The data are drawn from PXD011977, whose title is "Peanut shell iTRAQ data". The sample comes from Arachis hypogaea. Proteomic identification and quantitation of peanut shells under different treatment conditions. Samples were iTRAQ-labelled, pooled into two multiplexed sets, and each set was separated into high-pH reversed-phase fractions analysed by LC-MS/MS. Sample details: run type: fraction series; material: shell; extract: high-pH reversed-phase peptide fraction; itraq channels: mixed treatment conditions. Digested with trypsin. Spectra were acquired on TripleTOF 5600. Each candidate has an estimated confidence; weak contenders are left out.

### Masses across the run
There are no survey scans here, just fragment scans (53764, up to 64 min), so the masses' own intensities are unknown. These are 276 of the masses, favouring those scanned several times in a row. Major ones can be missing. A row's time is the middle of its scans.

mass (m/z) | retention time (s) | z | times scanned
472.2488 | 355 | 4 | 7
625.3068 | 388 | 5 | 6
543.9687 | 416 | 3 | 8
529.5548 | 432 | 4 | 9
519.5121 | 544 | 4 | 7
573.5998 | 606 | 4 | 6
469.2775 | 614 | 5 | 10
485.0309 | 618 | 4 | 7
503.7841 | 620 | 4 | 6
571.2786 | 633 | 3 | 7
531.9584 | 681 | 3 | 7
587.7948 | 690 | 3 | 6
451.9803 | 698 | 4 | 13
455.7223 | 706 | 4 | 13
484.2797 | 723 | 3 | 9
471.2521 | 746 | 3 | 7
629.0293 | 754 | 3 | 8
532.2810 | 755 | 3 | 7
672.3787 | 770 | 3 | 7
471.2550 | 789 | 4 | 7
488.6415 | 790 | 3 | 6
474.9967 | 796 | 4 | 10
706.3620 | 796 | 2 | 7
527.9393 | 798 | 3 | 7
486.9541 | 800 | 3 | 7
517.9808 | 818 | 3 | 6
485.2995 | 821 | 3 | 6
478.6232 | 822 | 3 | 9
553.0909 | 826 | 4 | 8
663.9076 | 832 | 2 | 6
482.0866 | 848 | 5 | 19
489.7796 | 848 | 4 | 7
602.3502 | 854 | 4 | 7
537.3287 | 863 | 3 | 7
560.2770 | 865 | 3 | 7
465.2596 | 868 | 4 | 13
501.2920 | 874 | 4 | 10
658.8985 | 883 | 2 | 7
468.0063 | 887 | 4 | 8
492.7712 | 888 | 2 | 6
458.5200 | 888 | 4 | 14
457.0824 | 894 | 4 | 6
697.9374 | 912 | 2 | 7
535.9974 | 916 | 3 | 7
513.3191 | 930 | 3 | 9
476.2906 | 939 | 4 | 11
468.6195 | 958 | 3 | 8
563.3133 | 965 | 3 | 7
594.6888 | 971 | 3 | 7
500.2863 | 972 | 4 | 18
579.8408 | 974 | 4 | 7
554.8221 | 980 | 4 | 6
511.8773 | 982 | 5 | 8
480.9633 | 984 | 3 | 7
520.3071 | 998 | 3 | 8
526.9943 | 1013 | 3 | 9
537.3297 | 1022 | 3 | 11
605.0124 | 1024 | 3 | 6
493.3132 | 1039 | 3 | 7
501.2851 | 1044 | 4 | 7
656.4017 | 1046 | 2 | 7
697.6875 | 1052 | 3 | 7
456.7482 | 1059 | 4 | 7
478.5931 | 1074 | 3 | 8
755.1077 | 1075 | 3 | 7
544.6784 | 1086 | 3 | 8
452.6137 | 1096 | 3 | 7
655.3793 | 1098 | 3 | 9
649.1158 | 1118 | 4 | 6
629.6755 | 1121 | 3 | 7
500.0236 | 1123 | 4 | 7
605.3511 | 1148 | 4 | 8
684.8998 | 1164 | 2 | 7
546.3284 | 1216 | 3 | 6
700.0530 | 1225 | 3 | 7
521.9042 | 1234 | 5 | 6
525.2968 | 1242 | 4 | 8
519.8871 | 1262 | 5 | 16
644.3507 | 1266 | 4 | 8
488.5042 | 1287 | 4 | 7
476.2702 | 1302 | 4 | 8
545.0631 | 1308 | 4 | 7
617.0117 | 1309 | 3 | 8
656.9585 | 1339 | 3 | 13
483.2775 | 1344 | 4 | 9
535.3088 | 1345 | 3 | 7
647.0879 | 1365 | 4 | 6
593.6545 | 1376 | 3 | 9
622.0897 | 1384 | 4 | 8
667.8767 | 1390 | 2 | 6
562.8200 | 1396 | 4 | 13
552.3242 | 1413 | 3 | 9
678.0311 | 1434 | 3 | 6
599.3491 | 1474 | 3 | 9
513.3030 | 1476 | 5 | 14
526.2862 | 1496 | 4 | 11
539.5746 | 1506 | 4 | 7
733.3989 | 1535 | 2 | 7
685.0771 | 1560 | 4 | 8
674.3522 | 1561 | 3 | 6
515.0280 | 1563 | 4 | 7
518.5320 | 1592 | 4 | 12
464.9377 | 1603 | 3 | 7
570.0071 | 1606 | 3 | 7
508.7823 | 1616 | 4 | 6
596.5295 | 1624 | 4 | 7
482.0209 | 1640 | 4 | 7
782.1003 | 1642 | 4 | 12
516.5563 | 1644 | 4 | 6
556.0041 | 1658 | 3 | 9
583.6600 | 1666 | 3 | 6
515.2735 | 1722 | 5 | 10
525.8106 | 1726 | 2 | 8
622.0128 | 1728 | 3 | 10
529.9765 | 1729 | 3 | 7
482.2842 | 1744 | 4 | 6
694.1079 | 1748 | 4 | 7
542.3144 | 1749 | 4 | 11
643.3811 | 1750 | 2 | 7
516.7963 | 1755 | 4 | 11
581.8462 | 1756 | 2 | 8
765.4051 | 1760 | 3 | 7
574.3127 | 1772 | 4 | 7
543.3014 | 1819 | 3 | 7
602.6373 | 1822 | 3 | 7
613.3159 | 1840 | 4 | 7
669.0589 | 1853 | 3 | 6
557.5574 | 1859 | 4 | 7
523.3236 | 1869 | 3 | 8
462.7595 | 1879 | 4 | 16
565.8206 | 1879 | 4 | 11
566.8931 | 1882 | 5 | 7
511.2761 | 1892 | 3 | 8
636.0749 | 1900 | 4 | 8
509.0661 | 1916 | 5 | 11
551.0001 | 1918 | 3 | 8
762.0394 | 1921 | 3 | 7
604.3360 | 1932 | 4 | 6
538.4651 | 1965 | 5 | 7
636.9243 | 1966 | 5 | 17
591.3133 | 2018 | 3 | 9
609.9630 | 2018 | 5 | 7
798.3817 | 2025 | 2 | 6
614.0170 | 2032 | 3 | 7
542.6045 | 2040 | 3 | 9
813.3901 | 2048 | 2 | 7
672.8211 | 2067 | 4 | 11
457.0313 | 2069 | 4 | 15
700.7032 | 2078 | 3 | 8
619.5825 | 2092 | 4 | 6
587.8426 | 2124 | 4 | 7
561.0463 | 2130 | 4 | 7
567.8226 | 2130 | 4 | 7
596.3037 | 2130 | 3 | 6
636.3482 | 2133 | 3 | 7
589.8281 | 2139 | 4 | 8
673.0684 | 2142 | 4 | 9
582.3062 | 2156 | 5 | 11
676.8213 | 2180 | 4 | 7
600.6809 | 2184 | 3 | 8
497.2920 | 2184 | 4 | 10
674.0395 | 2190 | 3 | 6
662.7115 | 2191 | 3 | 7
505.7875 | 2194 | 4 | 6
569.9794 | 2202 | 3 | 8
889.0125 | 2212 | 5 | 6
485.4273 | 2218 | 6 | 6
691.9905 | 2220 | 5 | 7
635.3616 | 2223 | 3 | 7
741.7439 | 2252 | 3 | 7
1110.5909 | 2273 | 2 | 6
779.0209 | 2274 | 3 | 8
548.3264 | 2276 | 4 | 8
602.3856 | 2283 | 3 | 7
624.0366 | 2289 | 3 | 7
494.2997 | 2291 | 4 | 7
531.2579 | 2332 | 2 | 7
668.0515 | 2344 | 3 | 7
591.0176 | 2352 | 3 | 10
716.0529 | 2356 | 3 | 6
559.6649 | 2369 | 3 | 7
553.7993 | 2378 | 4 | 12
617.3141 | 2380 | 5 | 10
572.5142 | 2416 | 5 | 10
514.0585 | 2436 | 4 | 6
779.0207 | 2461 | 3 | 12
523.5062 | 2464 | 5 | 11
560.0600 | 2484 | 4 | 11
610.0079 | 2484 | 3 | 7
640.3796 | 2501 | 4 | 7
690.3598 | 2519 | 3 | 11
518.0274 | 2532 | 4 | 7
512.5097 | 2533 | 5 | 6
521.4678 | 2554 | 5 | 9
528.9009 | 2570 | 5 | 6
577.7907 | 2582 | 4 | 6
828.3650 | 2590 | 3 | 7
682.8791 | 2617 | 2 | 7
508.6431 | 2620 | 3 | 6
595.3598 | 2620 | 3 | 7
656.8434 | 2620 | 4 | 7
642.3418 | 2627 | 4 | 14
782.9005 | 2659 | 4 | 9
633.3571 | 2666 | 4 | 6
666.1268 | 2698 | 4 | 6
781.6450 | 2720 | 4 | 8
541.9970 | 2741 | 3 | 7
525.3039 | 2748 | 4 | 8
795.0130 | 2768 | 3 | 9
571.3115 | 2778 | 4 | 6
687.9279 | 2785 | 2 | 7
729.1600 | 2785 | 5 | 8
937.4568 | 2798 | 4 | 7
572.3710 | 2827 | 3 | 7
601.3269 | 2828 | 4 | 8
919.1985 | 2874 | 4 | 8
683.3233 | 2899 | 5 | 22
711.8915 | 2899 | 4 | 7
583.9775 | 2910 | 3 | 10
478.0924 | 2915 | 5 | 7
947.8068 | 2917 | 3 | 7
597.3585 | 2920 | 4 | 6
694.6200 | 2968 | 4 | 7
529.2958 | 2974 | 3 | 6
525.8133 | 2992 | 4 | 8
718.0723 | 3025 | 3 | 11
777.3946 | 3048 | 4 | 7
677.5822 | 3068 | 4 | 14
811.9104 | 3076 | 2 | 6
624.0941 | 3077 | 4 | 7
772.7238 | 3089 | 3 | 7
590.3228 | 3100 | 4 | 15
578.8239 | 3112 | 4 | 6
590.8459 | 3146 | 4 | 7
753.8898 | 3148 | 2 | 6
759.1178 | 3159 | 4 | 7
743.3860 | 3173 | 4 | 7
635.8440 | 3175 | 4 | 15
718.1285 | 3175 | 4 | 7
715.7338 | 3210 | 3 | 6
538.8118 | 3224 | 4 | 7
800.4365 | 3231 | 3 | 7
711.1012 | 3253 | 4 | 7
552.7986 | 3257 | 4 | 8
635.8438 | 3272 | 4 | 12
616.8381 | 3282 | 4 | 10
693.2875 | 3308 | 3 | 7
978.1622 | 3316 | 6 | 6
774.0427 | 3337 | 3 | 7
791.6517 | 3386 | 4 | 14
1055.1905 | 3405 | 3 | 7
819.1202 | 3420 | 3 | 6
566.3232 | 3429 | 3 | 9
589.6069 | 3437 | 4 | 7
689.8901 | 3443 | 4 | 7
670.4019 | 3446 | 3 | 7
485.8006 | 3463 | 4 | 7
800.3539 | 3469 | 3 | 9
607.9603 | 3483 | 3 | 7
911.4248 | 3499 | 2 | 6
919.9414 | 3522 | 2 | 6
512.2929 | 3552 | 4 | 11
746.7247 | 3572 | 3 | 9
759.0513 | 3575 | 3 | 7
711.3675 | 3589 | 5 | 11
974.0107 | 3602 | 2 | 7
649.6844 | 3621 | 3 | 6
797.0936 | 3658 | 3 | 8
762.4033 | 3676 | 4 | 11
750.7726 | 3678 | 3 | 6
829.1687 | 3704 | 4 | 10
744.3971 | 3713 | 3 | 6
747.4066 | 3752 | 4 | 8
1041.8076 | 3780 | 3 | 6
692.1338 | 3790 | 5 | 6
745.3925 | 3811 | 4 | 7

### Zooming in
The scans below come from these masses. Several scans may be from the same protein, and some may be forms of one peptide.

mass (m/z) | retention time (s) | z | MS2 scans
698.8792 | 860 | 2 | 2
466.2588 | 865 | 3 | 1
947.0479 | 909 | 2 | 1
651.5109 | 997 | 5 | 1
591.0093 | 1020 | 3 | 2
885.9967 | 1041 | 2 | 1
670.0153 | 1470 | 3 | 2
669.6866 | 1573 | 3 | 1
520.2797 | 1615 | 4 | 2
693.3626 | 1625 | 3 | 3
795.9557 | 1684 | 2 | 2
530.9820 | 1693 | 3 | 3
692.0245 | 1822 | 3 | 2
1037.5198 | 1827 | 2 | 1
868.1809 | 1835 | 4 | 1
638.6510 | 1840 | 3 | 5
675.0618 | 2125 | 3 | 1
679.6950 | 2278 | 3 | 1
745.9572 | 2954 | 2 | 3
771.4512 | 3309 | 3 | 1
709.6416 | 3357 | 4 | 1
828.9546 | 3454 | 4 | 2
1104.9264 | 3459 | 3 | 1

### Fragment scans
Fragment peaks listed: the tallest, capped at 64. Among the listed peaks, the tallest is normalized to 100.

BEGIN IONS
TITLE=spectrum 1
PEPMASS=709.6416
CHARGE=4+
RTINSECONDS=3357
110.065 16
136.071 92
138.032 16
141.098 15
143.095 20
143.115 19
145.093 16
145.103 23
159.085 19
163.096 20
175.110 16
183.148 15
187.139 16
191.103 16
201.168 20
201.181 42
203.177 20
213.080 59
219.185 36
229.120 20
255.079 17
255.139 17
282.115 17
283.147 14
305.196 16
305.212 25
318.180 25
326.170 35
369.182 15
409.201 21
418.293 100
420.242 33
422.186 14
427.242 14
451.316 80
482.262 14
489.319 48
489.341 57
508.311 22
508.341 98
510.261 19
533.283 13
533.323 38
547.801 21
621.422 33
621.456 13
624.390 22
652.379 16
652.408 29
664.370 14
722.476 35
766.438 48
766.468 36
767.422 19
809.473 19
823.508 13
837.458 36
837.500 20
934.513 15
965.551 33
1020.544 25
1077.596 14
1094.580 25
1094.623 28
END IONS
Interpreted peaks: 451.316 = y1, 508.341 = y2, 621.422 = y3, 722.476 = y4, 823.508 = y5, 418.293 = b1, 489.341 = b2, 652.408 = b3, 766.438 = b5, 965.551 = b7, 1094.580 = b8, 624.390 = a3, 318.180 = int. FGI, 326.170 = int. LPD, 305.212 = cleaved tag
Plausible peptides: {"(itraq8)-LAYGGAQEYFGILPDLTTLGK(itraq8)": 0.99}
From: a variant or close relative of glutamate-1-semialdehyde 2,1-aminomutase (Ahy_A06g026186, A0A445CJQ6)

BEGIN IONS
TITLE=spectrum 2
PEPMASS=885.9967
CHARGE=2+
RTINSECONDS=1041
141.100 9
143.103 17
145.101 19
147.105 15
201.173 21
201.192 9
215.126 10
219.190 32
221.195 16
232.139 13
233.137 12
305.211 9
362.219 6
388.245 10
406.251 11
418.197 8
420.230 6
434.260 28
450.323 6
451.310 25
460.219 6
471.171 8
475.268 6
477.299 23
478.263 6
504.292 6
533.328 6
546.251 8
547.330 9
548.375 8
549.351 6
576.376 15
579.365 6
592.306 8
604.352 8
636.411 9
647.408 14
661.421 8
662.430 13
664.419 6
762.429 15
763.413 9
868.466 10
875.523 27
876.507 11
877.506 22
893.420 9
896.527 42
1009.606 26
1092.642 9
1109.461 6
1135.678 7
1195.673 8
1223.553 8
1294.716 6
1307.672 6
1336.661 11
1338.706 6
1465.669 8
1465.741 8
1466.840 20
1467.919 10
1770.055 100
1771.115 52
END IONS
Interpreted peaks: 451.310 = y1, 636.411 = y4, 896.527 = y6, 1009.606 = y7, 1195.673 = y9, 1294.716 = y10, 477.299 = b2, 576.376 = b3, 647.408 = b4, 762.429 = b5, 875.523 = b6, 548.375 = a3, 877.506 = precursor-NH3²⁺
Plausible peptides: {"(itraq8)-TAVADIPYGGAK(itraq8)": 0.99}
From: Glutamate dehydrogenase (Ahy_B01g053515, A0A445ARZ8)

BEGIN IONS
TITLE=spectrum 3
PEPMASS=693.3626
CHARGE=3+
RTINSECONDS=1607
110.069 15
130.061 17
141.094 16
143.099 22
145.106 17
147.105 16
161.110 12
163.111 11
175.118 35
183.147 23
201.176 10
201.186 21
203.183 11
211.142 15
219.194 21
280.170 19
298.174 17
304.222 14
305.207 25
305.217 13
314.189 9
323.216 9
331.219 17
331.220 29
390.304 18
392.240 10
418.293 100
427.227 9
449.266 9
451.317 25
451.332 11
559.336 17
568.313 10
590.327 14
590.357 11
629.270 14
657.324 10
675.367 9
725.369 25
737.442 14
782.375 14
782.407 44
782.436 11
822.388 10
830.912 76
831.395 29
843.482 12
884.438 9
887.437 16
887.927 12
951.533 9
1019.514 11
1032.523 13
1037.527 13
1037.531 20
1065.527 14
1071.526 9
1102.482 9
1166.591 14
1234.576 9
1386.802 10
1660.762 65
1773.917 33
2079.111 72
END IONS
Interpreted peaks: 175.118 = y1, 331.220 = y2, 559.336 = y4, 280.170 = y4²⁺, 1032.523 = y8, 1234.576 = y10, 782.375 = y13²⁺, 830.912 = y14²⁺, 418.293 = b1, 314.189 = y2-NH3, 657.324 = y5-NH3, 822.388 = y14-NH3²⁺, 390.304 = a1, 298.174 = int. PLS
Plausible peptides: {"(itraq8)-IPLSESDMQVDLDRR": 0.99}
From: Chorismate synthase (Ahy_A09g041490, A0A445BCY7)

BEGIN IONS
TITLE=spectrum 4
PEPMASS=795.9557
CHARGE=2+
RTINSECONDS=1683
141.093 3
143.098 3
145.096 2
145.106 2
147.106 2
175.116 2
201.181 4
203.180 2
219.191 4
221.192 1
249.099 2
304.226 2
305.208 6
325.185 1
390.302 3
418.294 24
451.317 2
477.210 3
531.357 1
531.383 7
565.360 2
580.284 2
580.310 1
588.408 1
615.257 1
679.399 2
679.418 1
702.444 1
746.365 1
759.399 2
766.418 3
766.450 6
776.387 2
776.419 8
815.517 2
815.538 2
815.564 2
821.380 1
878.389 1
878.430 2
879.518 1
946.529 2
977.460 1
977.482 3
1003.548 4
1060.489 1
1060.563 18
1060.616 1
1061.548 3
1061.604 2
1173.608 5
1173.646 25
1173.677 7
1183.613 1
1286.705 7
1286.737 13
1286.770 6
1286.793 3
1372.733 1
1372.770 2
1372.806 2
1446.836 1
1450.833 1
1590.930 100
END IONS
Interpreted peaks: 175.116 = y1, 580.284 = y6, 776.419 = y8, 946.529 = y10, 1003.548 = y11, 1060.563 = y12, 1173.646 = y13, 418.294 = b1, 531.383 = b2, 588.408 = b3, 702.444 = b5, 815.538 = b6, 759.399 = y8-NH3, 390.302 = a1, 1590.930 = precursor
Plausible peptides: {"(itraq8)-IIGGGLPVGAYGGR": 0.99}
From: glutamate-1-semialdehyde 2,1-aminomutase (Ahy_A06g026186, A0A445CJQ6)

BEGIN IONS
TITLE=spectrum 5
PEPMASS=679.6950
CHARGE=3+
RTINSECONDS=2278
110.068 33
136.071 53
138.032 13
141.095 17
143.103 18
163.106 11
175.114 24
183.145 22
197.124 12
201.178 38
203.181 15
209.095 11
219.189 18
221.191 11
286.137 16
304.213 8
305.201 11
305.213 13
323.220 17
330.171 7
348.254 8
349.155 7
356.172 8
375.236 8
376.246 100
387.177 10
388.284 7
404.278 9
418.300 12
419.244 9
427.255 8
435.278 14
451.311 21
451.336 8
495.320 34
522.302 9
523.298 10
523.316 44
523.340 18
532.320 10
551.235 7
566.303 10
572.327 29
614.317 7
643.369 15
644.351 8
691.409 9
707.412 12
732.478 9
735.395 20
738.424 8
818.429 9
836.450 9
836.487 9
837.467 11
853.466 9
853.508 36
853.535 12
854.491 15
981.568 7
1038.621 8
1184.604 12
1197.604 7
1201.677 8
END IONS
Interpreted peaks: 435.278 = y3, 572.327 = y4, 643.369 = y5, 853.508 = y7, 427.255 = y7²⁺, 981.568 = y8, 376.246 = b1, 523.316 = b2, 735.395 = b4, 836.450 = b5, 1184.604 = b8, 836.487 = y7-NH3, 818.429 = b5-H2O, 348.254 = a1, 495.320 = a2, 356.172 = int. AHF, 419.244 = int. PLAH, 305.213 = cleaved tag
Plausible peptides: {"(itraq8)-AFPN(deam)TYGQPLAHFLR": 0.98}
From: Pyrophosphate--fructose 6-phosphate 1-phosphotransferase subunit alpha (PFP-ALPHA, A0A445B0R4)

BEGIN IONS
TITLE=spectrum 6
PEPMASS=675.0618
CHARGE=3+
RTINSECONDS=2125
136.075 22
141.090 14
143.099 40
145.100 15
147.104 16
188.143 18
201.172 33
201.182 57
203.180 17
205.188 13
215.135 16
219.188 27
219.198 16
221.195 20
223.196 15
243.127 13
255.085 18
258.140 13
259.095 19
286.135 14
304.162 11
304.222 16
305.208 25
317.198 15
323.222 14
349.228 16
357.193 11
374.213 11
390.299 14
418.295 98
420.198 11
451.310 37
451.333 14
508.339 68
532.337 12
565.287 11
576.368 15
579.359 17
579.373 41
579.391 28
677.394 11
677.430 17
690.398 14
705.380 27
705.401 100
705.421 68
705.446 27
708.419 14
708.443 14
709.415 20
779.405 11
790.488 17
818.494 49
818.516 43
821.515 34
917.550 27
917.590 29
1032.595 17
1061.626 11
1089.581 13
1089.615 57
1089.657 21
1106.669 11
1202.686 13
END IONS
Interpreted peaks: 451.310 = y1, 508.339 = y2, 579.373 = y3, 708.419 = y4, 821.515 = y5, 418.295 = b1, 576.368 = b3, 705.401 = b4, 818.494 = b5, 917.550 = b6, 1032.595 = b7, 1089.615 = b8, 1202.686 = b9, 690.398 = y4-H2O, 390.299 = a1
Plausible peptides: {"(itraq8)-ITGELVN(deam)GILEAGK(itraq8)": 0.99}
From: glutamate-1-semialdehyde 2,1-aminomutase (Ahy_A06g026186, A0A445CJQ6)

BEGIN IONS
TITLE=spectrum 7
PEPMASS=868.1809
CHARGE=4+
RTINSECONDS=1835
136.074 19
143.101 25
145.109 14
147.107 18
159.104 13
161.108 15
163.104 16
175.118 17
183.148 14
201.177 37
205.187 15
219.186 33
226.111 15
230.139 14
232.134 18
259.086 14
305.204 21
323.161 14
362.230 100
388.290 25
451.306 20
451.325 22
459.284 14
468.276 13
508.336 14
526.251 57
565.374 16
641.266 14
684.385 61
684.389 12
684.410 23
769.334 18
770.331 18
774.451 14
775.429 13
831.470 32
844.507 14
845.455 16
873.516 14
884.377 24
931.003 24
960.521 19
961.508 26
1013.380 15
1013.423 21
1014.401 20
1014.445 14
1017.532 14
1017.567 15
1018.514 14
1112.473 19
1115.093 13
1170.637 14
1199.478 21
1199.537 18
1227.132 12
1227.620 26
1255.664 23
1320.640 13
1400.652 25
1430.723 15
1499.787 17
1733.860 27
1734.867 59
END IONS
Interpreted peaks: 175.118 = y1, 526.251 = y4, 641.266 = y5, 769.334 = y6, 1013.380 = y8, 1112.473 = y9, 1199.478 = y10, 1227.132 = y20²⁺, 362.230 = b1, 459.284 = b2, 684.389 = b4, 831.470 = b5, 960.521 = b6, 1017.532 = b7, 931.003 = b13²⁺, 1170.637 = b18-H2O²⁺, 136.074 = immonium Y
Plausible peptides: {"(itraq8)-GPPQFEGPGADAK(itraq8)PISLSVEDQDYMGR": 0.99}
From: Pyrophosphate--fructose 6-phosphate 1-phosphotransferase subunit alpha (PFP-ALPHA, A0A445B0R4)

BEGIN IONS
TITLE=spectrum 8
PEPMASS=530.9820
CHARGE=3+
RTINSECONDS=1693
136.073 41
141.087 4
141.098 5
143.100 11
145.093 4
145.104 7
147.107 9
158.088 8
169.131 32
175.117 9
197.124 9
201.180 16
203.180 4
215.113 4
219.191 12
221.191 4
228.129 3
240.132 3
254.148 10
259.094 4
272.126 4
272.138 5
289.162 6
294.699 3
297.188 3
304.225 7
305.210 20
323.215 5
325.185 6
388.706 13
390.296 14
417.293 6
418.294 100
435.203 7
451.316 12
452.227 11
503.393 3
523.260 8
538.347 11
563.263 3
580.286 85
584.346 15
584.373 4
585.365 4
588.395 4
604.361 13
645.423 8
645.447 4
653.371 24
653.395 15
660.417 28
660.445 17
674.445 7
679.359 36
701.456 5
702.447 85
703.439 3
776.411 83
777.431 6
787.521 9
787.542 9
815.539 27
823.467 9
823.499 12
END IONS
Same neutral mass as scan 4, at another charge and at about the same time. The peaks in common include that scan's b1, b3, b5, b6, y1, y6 and y8.
Interpreted peaks: 175.117 = y1, 289.162 = y3, 452.227 = y4, 523.260 = y5, 580.286 = y6, 679.359 = y7, 776.411 = y8, 388.706 = y8²⁺, 418.294 = b1, 588.395 = b3, 645.423 = b4, 702.447 = b5, 815.539 = b6, 215.113 = y2-NH3, 272.138 = y3-NH3, 435.203 = y4-NH3, 563.263 = y6-NH3, 390.296 = a1, 503.393 = a2, 254.148 = int. PVG, 325.185 = int. GGLP, 305.210 = cleaved tag
Plausible peptides: {"(itraq8)-IIGGGLPVGAYGGR": 0.99}
From: glutamate-1-semialdehyde 2,1-aminomutase (Ahy_A06g026186, A0A445CJQ6)

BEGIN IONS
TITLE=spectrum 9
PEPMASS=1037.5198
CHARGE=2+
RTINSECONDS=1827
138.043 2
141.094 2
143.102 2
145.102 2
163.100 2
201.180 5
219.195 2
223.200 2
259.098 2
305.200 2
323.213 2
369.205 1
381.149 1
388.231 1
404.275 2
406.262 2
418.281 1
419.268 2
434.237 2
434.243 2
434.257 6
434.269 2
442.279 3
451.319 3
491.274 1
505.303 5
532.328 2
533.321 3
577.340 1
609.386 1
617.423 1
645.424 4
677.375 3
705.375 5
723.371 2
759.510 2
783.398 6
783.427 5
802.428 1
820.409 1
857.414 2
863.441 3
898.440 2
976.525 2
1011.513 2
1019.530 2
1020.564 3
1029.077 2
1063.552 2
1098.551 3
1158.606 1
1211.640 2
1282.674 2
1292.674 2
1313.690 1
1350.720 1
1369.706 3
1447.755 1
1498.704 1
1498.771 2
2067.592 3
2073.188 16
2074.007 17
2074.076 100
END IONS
Interpreted peaks: 783.398 = y7, 898.440 = y8, 1011.513 = y9, 1098.551 = y10, 1211.640 = y11, 1282.674 = y12, 1369.706 = y13, 434.257 = b1, 705.375 = b4, 863.441 = b6, 976.525 = b7, 1063.552 = b8, 406.262 = a1, 677.375 = a4, 2074.076 = precursor
Plausible peptides: {"(itraq8)-EAAESALSLDGTSYLSR": 0.90}
From: RRM domain-containing protein (Ahy_A08g040332, A0A445BZL7)

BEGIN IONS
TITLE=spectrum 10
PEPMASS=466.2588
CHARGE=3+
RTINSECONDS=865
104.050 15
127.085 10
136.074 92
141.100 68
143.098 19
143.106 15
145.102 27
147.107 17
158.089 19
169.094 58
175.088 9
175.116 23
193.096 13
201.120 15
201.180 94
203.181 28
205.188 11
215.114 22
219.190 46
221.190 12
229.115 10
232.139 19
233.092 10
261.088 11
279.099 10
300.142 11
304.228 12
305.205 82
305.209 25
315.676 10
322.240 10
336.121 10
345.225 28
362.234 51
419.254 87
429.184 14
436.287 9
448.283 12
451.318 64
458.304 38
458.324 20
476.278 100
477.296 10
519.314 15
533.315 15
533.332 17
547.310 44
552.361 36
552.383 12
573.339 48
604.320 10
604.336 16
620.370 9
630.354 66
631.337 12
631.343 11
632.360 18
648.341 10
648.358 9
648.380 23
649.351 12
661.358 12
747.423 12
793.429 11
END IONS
Interpreted peaks: 175.116 = y1, 232.139 = y2, 345.225 = y3, 458.304 = y4, 573.339 = y5, 793.429 = y7, 419.254 = b1, 547.310 = b2, 604.336 = b3, 661.358 = b4, 215.114 = y2-NH3, 519.314 = a2, 336.121 = int. GYD, 136.074 = immonium Y, 305.209 = cleaved tag
Plausible peptides: {"(itraq8)-NQGGYDLLGR": 0.99}
From: Pyrophosphate--fructose 6-phosphate 1-phosphotransferase subunit alpha (PFP-ALPHA, A0A445B0R4)

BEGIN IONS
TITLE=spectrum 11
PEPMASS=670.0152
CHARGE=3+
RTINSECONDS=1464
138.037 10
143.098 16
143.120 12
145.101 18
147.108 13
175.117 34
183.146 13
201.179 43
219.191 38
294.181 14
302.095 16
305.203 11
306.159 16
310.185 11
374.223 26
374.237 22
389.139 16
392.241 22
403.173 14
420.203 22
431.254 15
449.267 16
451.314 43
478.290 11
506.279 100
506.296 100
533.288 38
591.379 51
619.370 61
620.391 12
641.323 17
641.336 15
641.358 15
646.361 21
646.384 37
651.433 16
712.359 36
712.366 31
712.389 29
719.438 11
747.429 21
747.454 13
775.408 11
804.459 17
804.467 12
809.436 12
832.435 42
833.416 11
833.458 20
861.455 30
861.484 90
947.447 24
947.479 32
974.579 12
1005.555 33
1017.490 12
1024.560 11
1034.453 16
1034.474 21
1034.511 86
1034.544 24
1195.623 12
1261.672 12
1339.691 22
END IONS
Interpreted peaks: 175.117 = y1, 306.159 = y2, 420.203 = y3, 533.288 = y4, 646.361 = y5, 775.408 = y6, 832.435 = y7, 947.447 = y8, 1034.511 = y9, 392.241 = b1, 449.267 = b2, 506.296 = b3, 619.370 = b4, 747.429 = b5, 804.459 = b6, 861.484 = b7, 403.173 = y3-NH3, 431.254 = b2-H2O, 478.290 = a3, 591.379 = a4, 719.438 = a5
Plausible peptides: {"(itraq8)-SGGIQGGISN(deam)GEIINMR": 0.98}
From: Chorismate synthase (Ahy_A09g041490, A0A445BCY7)

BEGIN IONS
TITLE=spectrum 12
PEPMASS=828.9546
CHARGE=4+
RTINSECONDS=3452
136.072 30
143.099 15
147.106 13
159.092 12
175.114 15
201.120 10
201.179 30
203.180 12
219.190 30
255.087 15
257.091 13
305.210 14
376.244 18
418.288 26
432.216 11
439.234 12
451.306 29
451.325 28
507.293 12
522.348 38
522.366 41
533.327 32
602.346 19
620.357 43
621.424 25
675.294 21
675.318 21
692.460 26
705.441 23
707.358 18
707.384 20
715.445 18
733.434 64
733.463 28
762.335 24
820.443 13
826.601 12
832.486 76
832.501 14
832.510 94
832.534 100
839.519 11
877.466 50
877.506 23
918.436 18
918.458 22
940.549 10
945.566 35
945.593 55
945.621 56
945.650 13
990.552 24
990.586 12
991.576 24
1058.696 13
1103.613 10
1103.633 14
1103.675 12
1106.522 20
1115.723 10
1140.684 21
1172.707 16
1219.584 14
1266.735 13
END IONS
Interpreted peaks: 451.325 = y1, 522.348 = y2, 621.424 = y3, 692.460 = y4, 839.519 = y5, 533.327 = b2, 620.357 = b3, 733.434 = b4, 832.510 = b5, 945.593 = b6, 1058.696 = b7, 1172.707 = b9, 602.346 = b3-H2O, 705.441 = a4, 305.210 = cleaved tag
Plausible peptides: {"(itraq8)-LDSLVIIGGVTSNTDAAQLAETFAVAK(itraq8)": 0.90}
From: a variant or close relative of Pyrophosphate--fructose 6-phosphate 1-phosphotransferase subunit alpha (PFP-ALPHA, A0A445B0R4)

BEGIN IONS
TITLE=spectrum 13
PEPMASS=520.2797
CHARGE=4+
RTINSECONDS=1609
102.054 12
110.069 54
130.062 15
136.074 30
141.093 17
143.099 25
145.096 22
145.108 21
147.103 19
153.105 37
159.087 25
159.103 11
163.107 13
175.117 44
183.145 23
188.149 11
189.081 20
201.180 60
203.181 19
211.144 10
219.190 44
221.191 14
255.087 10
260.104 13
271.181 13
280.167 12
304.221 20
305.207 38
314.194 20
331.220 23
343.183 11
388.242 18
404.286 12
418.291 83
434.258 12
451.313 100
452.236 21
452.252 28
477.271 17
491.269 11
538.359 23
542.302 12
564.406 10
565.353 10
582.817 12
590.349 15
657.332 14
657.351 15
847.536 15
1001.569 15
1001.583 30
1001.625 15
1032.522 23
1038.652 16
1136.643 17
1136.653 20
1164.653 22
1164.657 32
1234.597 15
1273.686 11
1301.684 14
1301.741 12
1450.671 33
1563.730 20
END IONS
Same neutral mass as scan 3, at another charge and at about the same time. The peaks in common include that scan's b1, y1, y2, y4²⁺, y8 and y10.
Interpreted peaks: 175.117 = y1, 331.220 = y2, 280.167 = y4²⁺, 1032.522 = y8, 1234.597 = y10, 1450.671 = y12, 1563.730 = y13, 418.291 = b1, 314.194 = y2-NH3, 542.302 = y4-NH3, 657.332 = y5-NH3, 102.054 = immonium E
Plausible peptides: {"(itraq8)-IPLSESDMQVDLDRR": 0.99}
From: Chorismate synthase (Ahy_A09g041490, A0A445BCY7)

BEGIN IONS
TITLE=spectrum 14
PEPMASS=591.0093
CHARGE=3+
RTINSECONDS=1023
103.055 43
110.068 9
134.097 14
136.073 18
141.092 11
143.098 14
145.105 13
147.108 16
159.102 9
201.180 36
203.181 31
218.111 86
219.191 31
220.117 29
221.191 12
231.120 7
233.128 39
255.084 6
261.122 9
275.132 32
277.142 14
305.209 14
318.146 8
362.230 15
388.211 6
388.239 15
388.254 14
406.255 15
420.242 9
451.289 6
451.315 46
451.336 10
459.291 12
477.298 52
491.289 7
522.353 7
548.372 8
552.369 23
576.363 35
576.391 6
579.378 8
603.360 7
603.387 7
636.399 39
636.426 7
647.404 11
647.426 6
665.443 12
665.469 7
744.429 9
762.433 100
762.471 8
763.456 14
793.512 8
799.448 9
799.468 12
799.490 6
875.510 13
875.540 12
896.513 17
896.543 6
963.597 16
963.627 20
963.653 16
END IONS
Same neutral mass as scan 2, in a different charge state and at about the same time. Recurring here: that scan's b2, b3, b4, b5, b6, y1, y4 and y6.
Interpreted peaks: 451.315 = y1, 522.353 = y2, 579.378 = y3, 636.399 = y4, 799.468 = y5, 896.513 = y6, 406.255 = b1, 477.298 = b2, 576.363 = b3, 647.404 = b4, 762.433 = b5, 875.510 = b6, 459.291 = b2-H2O, 744.429 = b5-H2O, 548.372 = a3, 318.146 = int. PYG, 136.073 = immonium Y
Plausible peptides: {"(itraq8)-TAVADIPYGGAK(itraq8)": 0.99}
From: Glutamate dehydrogenase (Ahy_B01g053515, A0A445ARZ8)

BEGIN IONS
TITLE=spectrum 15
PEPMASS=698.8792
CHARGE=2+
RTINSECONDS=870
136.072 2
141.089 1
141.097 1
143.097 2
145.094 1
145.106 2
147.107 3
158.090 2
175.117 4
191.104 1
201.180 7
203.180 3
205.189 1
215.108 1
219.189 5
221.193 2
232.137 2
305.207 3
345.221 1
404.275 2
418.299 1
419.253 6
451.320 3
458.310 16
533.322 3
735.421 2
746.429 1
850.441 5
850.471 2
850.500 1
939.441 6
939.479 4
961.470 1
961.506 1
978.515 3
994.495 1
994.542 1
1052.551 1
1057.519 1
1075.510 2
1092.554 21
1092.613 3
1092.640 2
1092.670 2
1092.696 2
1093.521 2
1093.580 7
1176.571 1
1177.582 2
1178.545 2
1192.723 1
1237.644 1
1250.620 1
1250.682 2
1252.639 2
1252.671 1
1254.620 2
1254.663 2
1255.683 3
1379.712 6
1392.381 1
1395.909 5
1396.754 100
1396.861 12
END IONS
Same neutral mass as scan 10, at another charge and at about the same time. Shared peaks include that scan's b1, y1, y2, y3 and y4.
Interpreted peaks: 175.117 = y1, 232.137 = y2, 345.221 = y3, 458.310 = y4, 850.441 = y8, 978.515 = y9, 419.253 = b1, 939.441 = b6, 1052.551 = b7, 158.090 = y1-NH3, 961.470 = y9-NH3, 136.072 = immonium Y
Plausible peptides: {"(itraq8)-NQGGYDLLGR": 0.99}
From: Pyrophosphate--fructose 6-phosphate 1-phosphotransferase subunit alpha (PFP-ALPHA, A0A445B0R4)

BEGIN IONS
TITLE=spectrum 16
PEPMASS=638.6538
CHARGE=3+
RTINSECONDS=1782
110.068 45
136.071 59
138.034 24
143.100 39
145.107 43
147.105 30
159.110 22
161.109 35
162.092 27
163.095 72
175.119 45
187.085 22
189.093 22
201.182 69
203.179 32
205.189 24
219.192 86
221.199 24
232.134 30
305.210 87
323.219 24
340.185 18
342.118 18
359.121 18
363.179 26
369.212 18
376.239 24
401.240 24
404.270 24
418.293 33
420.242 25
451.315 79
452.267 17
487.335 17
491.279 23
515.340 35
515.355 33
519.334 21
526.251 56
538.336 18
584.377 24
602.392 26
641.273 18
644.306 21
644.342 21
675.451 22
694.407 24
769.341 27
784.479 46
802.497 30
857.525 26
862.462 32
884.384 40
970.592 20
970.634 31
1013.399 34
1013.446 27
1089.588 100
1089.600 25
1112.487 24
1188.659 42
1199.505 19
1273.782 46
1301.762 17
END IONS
Relative to scan 7, the neutral mass is about 1555.75 Da lighter. Recurring here: that scan's y1, y4, y5, y6, y8 and y9.
Interpreted peaks: 175.119 = y1, 363.179 = y3, 526.251 = y4, 641.273 = y5, 769.341 = y6, 1013.399 = y8, 1112.487 = y9, 1199.505 = y10, 515.355 = b2, 602.392 = b3, 802.497 = b5, 584.377 = b3-H2O, 784.479 = b5-H2O
Plausible peptides: {"(itraq8)-PISLSVEDQDYMGR": 0.99}
From: Pyrophosphate--fructose 6-phosphate 1-phosphotransferase subunit alpha (PFP-ALPHA, A0A445B0R4)

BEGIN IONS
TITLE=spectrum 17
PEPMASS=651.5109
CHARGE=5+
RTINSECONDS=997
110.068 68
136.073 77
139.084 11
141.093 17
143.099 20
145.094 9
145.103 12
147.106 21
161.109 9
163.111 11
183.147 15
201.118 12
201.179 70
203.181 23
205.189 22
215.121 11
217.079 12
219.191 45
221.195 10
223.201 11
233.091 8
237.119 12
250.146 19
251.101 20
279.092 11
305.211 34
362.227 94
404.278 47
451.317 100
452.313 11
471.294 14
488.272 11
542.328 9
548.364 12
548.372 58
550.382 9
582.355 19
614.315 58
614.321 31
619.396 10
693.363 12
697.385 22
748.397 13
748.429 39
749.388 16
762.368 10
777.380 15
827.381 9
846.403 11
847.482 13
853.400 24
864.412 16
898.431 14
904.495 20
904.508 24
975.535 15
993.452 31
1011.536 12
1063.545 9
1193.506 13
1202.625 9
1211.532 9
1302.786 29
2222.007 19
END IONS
Interpreted peaks: 451.317 = y1, 582.355 = y2, 697.385 = y3, 362.227 = b1, 250.146 = b2²⁺, 614.321 = b3, 777.380 = b4, 864.412 = b5, 993.452 = b6, 1211.532 = b8, 2222.007 = b17, 846.403 = b5-H2O, 1193.506 = b8-H2O, 471.294 = a2, 749.388 = a4, 136.073 = immonium Y, 305.211 = cleaved tag
Plausible peptides: {"(itraq8)-GHDYSEMSLAYRPSHADATYDMK(itraq8)": 0.99}
From: Chorismate synthase (Ahy_A09g041490, A0A445BCY7)

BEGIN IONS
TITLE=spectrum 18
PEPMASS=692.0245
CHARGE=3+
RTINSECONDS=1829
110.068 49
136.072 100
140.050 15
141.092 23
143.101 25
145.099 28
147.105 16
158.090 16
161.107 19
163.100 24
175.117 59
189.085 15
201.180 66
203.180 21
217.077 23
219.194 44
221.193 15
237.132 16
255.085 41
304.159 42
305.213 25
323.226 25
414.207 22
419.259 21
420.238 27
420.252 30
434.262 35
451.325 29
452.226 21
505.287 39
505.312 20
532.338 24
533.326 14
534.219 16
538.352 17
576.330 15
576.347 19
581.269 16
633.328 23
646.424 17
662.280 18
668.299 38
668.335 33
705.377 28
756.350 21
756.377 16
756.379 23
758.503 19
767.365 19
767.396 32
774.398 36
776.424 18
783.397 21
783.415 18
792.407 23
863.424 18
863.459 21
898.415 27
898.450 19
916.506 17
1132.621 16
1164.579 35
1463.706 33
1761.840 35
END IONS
Same neutral mass as scan 9, in a different charge state and at about the same time. Recurring here: that scan's b1, b4, b6 and y7.
Interpreted peaks: 175.117 = y1, 783.397 = y7, 898.415 = y8, 434.262 = b1, 505.287 = b2, 576.330 = b3, 705.377 = b4, 792.407 = b5, 863.424 = b6, 158.090 = y1-NH3, 304.159 = y5-H2O²⁺, 633.328 = y12-NH3²⁺, 774.398 = b5-H2O, 305.213 = cleaved tag
Plausible peptides: {"(itraq8)-EAAESALSLDGTSYLSR": 0.99}
From: RRM domain-containing protein (Ahy_A08g040332, A0A445BZL7)

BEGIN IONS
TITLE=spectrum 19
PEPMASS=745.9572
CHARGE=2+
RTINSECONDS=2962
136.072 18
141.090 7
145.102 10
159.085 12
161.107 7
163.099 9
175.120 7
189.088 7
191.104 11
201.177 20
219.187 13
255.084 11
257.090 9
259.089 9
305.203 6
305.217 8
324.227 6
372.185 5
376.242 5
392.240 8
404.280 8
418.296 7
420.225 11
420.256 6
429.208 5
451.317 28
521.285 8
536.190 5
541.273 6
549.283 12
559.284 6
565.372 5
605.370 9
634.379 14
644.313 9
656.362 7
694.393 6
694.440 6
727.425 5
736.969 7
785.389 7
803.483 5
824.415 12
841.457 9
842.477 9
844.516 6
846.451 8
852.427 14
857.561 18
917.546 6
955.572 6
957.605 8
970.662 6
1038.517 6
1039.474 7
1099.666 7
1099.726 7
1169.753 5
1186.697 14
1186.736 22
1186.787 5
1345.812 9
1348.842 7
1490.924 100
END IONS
Interpreted peaks: 175.120 = y1, 857.561 = y7, 970.662 = y8, 1099.666 = y9, 392.240 = b1, 521.285 = b2, 634.379 = b3, 844.516 = b5, 957.605 = b6, 1169.753 = b8, 736.969 = precursor-H2O²⁺, 1490.924 = precursor, 305.217 = cleaved tag
Plausible peptides: {"(itraq8)-SEIPIIIVFR": 0.90}
From: DNA-directed RNA polymerase subunit beta (Ahy_A10g051073, A0A445BBG2)

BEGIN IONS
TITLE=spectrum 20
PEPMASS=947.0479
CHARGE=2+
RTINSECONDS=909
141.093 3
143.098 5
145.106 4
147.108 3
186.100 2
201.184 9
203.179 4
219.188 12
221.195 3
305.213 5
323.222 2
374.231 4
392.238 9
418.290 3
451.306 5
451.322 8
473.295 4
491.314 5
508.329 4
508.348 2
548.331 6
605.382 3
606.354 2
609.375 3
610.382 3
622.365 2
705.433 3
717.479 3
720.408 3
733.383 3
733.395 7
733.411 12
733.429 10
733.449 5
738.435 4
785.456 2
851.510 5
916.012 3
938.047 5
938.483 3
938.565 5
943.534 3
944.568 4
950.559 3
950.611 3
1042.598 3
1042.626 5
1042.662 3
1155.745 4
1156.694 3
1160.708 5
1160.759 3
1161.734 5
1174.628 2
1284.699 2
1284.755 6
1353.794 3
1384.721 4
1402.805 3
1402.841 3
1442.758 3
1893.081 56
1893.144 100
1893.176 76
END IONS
Interpreted peaks: 451.322 = y1, 609.375 = y3, 738.435 = y4, 851.510 = y5, 1160.708 = y8, 1402.805 = y11, 392.238 = b1, 491.314 = b2, 548.331 = b3, 733.411 = b5, 943.534 = b7, 1042.626 = b8, 1284.755 = b10, 720.408 = y4-H2O, 473.295 = b2-H2O, 1353.794 = b11-H2O, 938.047 = precursor-H2O²⁺, 938.565 = precursor-NH3²⁺, 305.213 = cleaved tag
Plausible peptides: {"(itraq8)-SVGGQPIVIESAK(itraq8)": 0.99}
From: glutamate-1-semialdehyde 2,1-aminomutase (Ahy_A06g026186, A0A445CJQ6)

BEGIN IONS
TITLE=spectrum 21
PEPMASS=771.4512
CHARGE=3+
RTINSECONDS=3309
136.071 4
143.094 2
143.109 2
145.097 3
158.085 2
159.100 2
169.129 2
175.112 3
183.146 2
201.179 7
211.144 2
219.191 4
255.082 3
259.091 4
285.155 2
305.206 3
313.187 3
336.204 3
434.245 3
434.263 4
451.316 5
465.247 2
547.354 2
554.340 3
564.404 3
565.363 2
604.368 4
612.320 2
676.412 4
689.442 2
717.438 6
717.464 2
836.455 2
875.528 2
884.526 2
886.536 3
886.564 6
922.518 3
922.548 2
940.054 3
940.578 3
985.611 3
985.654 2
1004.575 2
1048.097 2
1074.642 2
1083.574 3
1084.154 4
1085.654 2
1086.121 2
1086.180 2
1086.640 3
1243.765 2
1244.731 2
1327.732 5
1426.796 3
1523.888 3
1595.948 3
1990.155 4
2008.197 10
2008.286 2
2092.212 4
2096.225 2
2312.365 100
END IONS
Interpreted peaks: 676.412 = y6, 886.564 = y8, 985.611 = y9, 1595.948 = y14, 940.054 = y17²⁺, 434.263 = b1, 604.368 = b3, 717.438 = b4, 1327.732 = b9, 1426.796 = b10, 1523.888 = b11, 875.528 = b13²⁺, 2312.365 = precursor
Plausible peptides: {"(itraq8)-ELGLPVREEVPILAFIGR": 0.90}
From: starch synthase (Ahy_B10g105501, A0A444X849)

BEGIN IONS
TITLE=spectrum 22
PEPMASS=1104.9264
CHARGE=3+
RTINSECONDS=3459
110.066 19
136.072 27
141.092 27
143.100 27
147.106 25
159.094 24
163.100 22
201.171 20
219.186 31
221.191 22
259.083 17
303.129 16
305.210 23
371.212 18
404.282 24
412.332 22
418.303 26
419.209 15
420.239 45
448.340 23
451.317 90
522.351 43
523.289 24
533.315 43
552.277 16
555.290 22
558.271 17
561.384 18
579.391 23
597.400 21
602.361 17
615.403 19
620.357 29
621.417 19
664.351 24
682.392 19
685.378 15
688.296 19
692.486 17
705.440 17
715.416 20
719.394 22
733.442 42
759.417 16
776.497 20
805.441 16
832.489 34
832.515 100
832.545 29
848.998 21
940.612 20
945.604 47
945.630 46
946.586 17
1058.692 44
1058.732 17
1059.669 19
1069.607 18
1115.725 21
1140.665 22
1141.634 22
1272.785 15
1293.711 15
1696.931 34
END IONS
The same neutral mass as scan 12, at another charge and at about the same time. Recurring here: that scan's b3, b4, b5, b6, b7, y1, y2 and y3.
Interpreted peaks: 451.317 = y1, 522.351 = y2, 621.417 = y3, 1069.607 = y7, 1140.665 = y8, 418.303 = b1, 533.315 = b2, 620.357 = b3, 733.442 = b4, 832.515 = b5, 945.604 = b6, 1058.692 = b7, 682.392 = y10-H2O²⁺, 715.416 = b4-H2O, 303.129 = int. TSN
Plausible peptides: {"(itraq8)-LDSLVIIGGVTSNTDAAQLAETFAVAK(itraq8)": 0.90}
From: a variant or close relative of Pyrophosphate--fructose 6-phosphate 1-phosphotransferase subunit alpha (PFP-ALPHA, A0A445B0R4)

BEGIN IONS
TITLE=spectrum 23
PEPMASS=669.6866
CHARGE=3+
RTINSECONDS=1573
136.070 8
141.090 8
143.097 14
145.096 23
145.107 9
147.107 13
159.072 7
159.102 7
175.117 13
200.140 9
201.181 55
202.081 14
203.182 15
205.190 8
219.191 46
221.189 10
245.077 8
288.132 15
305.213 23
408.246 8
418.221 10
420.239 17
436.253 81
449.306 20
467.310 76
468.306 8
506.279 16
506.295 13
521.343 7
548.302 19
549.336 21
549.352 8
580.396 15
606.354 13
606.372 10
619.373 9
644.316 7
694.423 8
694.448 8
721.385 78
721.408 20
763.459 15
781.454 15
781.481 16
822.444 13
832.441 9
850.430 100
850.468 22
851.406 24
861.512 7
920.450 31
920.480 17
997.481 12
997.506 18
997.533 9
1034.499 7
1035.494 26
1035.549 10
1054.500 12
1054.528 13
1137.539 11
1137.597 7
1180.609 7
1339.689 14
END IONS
Compared with scan 11, this peptide measures about 0.99 Da lighter. The peaks in common include scan 11's b3, b4, y1 and y7.
Interpreted peaks: 175.117 = y1, 832.441 = y7, 506.295 = b3, 619.373 = b4, 305.213 = cleaved tag
Plausible peptides: {"(itraq8)-SGGIQGGISNGEIINMR": 0.70}
From: Chorismate synthase (Ahy_A09g041490, A0A445BCY7), if the peptide is right

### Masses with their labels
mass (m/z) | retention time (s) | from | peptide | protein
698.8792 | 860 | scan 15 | (itraq8)-NQGGYDLLGR | PFP-ALPHA
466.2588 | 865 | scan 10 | (itraq8)-NQGGYDLLGR | PFP-ALPHA
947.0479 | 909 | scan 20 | (itraq8)-SVGGQPIVIESAK(itraq8) | glutamate-1-semialdehyde 2,1-aminomutase (A0A445CJQ6)
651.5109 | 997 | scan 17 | (itraq8)-GHDYSEMSLAYRPSHADATYDMK(itraq8) | Chorismate synthase (A0A445BCY7)
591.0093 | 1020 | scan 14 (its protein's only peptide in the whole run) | (itraq8)-TAVADIPYGGAK(itraq8) | Glutamate dehydrogenase (A0A445ARZ8) (rests on one peptide)
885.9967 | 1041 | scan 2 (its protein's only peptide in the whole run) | (itraq8)-TAVADIPYGGAK(itraq8) | Glutamate dehydrogenase (A0A445ARZ8) (rests on one peptide)
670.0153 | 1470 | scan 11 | (itraq8)-SGGIQGGISN(deam)GEIINMR | Chorismate synthase (A0A445BCY7)
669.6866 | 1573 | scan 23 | (itraq8)-SGGIQGGISNGEIINMR (uncertain) | Chorismate synthase (A0A445BCY7), if the peptide is right
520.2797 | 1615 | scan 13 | (itraq8)-IPLSESDMQVDLDRR | Chorismate synthase (A0A445BCY7)
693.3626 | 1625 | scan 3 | (itraq8)-IPLSESDMQVDLDRR | Chorismate synthase (A0A445BCY7)
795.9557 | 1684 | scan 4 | (itraq8)-IIGGGLPVGAYGGR | glutamate-1-semialdehyde 2,1-aminomutase (A0A445CJQ6)
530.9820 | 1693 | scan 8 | (itraq8)-IIGGGLPVGAYGGR | glutamate-1-semialdehyde 2,1-aminomutase (A0A445CJQ6)
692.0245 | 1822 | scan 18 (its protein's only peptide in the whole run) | (itraq8)-EAAESALSLDGTSYLSR | RRM domain-containing protein (A0A445BZL7) (rests on one peptide)
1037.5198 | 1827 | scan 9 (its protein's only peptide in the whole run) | (itraq8)-EAAESALSLDGTSYLSR | RRM domain-containing protein (A0A445BZL7) (rests on one peptide)
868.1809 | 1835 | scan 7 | (itraq8)-GPPQFEGPGADAK(itraq8)PISLSVEDQDYMGR | PFP-ALPHA
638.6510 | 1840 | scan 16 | (itraq8)-PISLSVEDQDYMGR | PFP-ALPHA
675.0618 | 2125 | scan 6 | (itraq8)-ITGELVN(deam)GILEAGK(itraq8) | glutamate-1-semialdehyde 2,1-aminomutase (A0A445CJQ6)
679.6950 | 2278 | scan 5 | (itraq8)-AFPN(deam)TYGQPLAHFLR | PFP-ALPHA
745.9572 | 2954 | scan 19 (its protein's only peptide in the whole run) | (itraq8)-SEIPIIIVFR | DNA-directed RNA polymerase subunit beta (A0A445BBG2) (rests on one peptide)
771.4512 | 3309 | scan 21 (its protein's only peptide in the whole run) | (itraq8)-ELGLPVREEVPILAFIGR | starch synthase (A0A444X849) (rests on one peptide)
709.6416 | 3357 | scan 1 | (itraq8)-LAYGGAQEYFGILPDLTTLGK(itraq8) | a variant or close relative of glutamate-1-semialdehyde 2,1-aminomutase (A0A445CJQ6)
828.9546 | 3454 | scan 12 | (itraq8)-LDSLVIIGGVTSNTDAAQLAETFAVAK(itraq8) | a variant or close relative of PFP-ALPHA
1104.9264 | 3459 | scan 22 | (itraq8)-LDSLVIIGGVTSNTDAAQLAETFAVAK(itraq8) | a variant or close relative of PFP-ALPHA

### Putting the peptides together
- Scans 1, 4, 6, 8 and 20: 4 peptides of glutamate-1-semialdehyde 2,1-aminomutase (Ahy_A06g026186, A0A445CJQ6) or of its close relatives.
- Scans 3, 11, 13 and 17: 3 peptides of Chorismate synthase (Ahy_A09g041490, A0A445BCY7). These scans cover residues 181-195, 239-261 and 432-448 of its 534 residues. Scan 23 may belong here too.
- Scans 5, 7, 10, 12, 15, 16 and 22: 5 peptides of Pyrophosphate--fructose 6-phosphate 1-phosphotransferase subunit alpha (PFP-ALPHA, A0A445B0R4) or of its close relatives.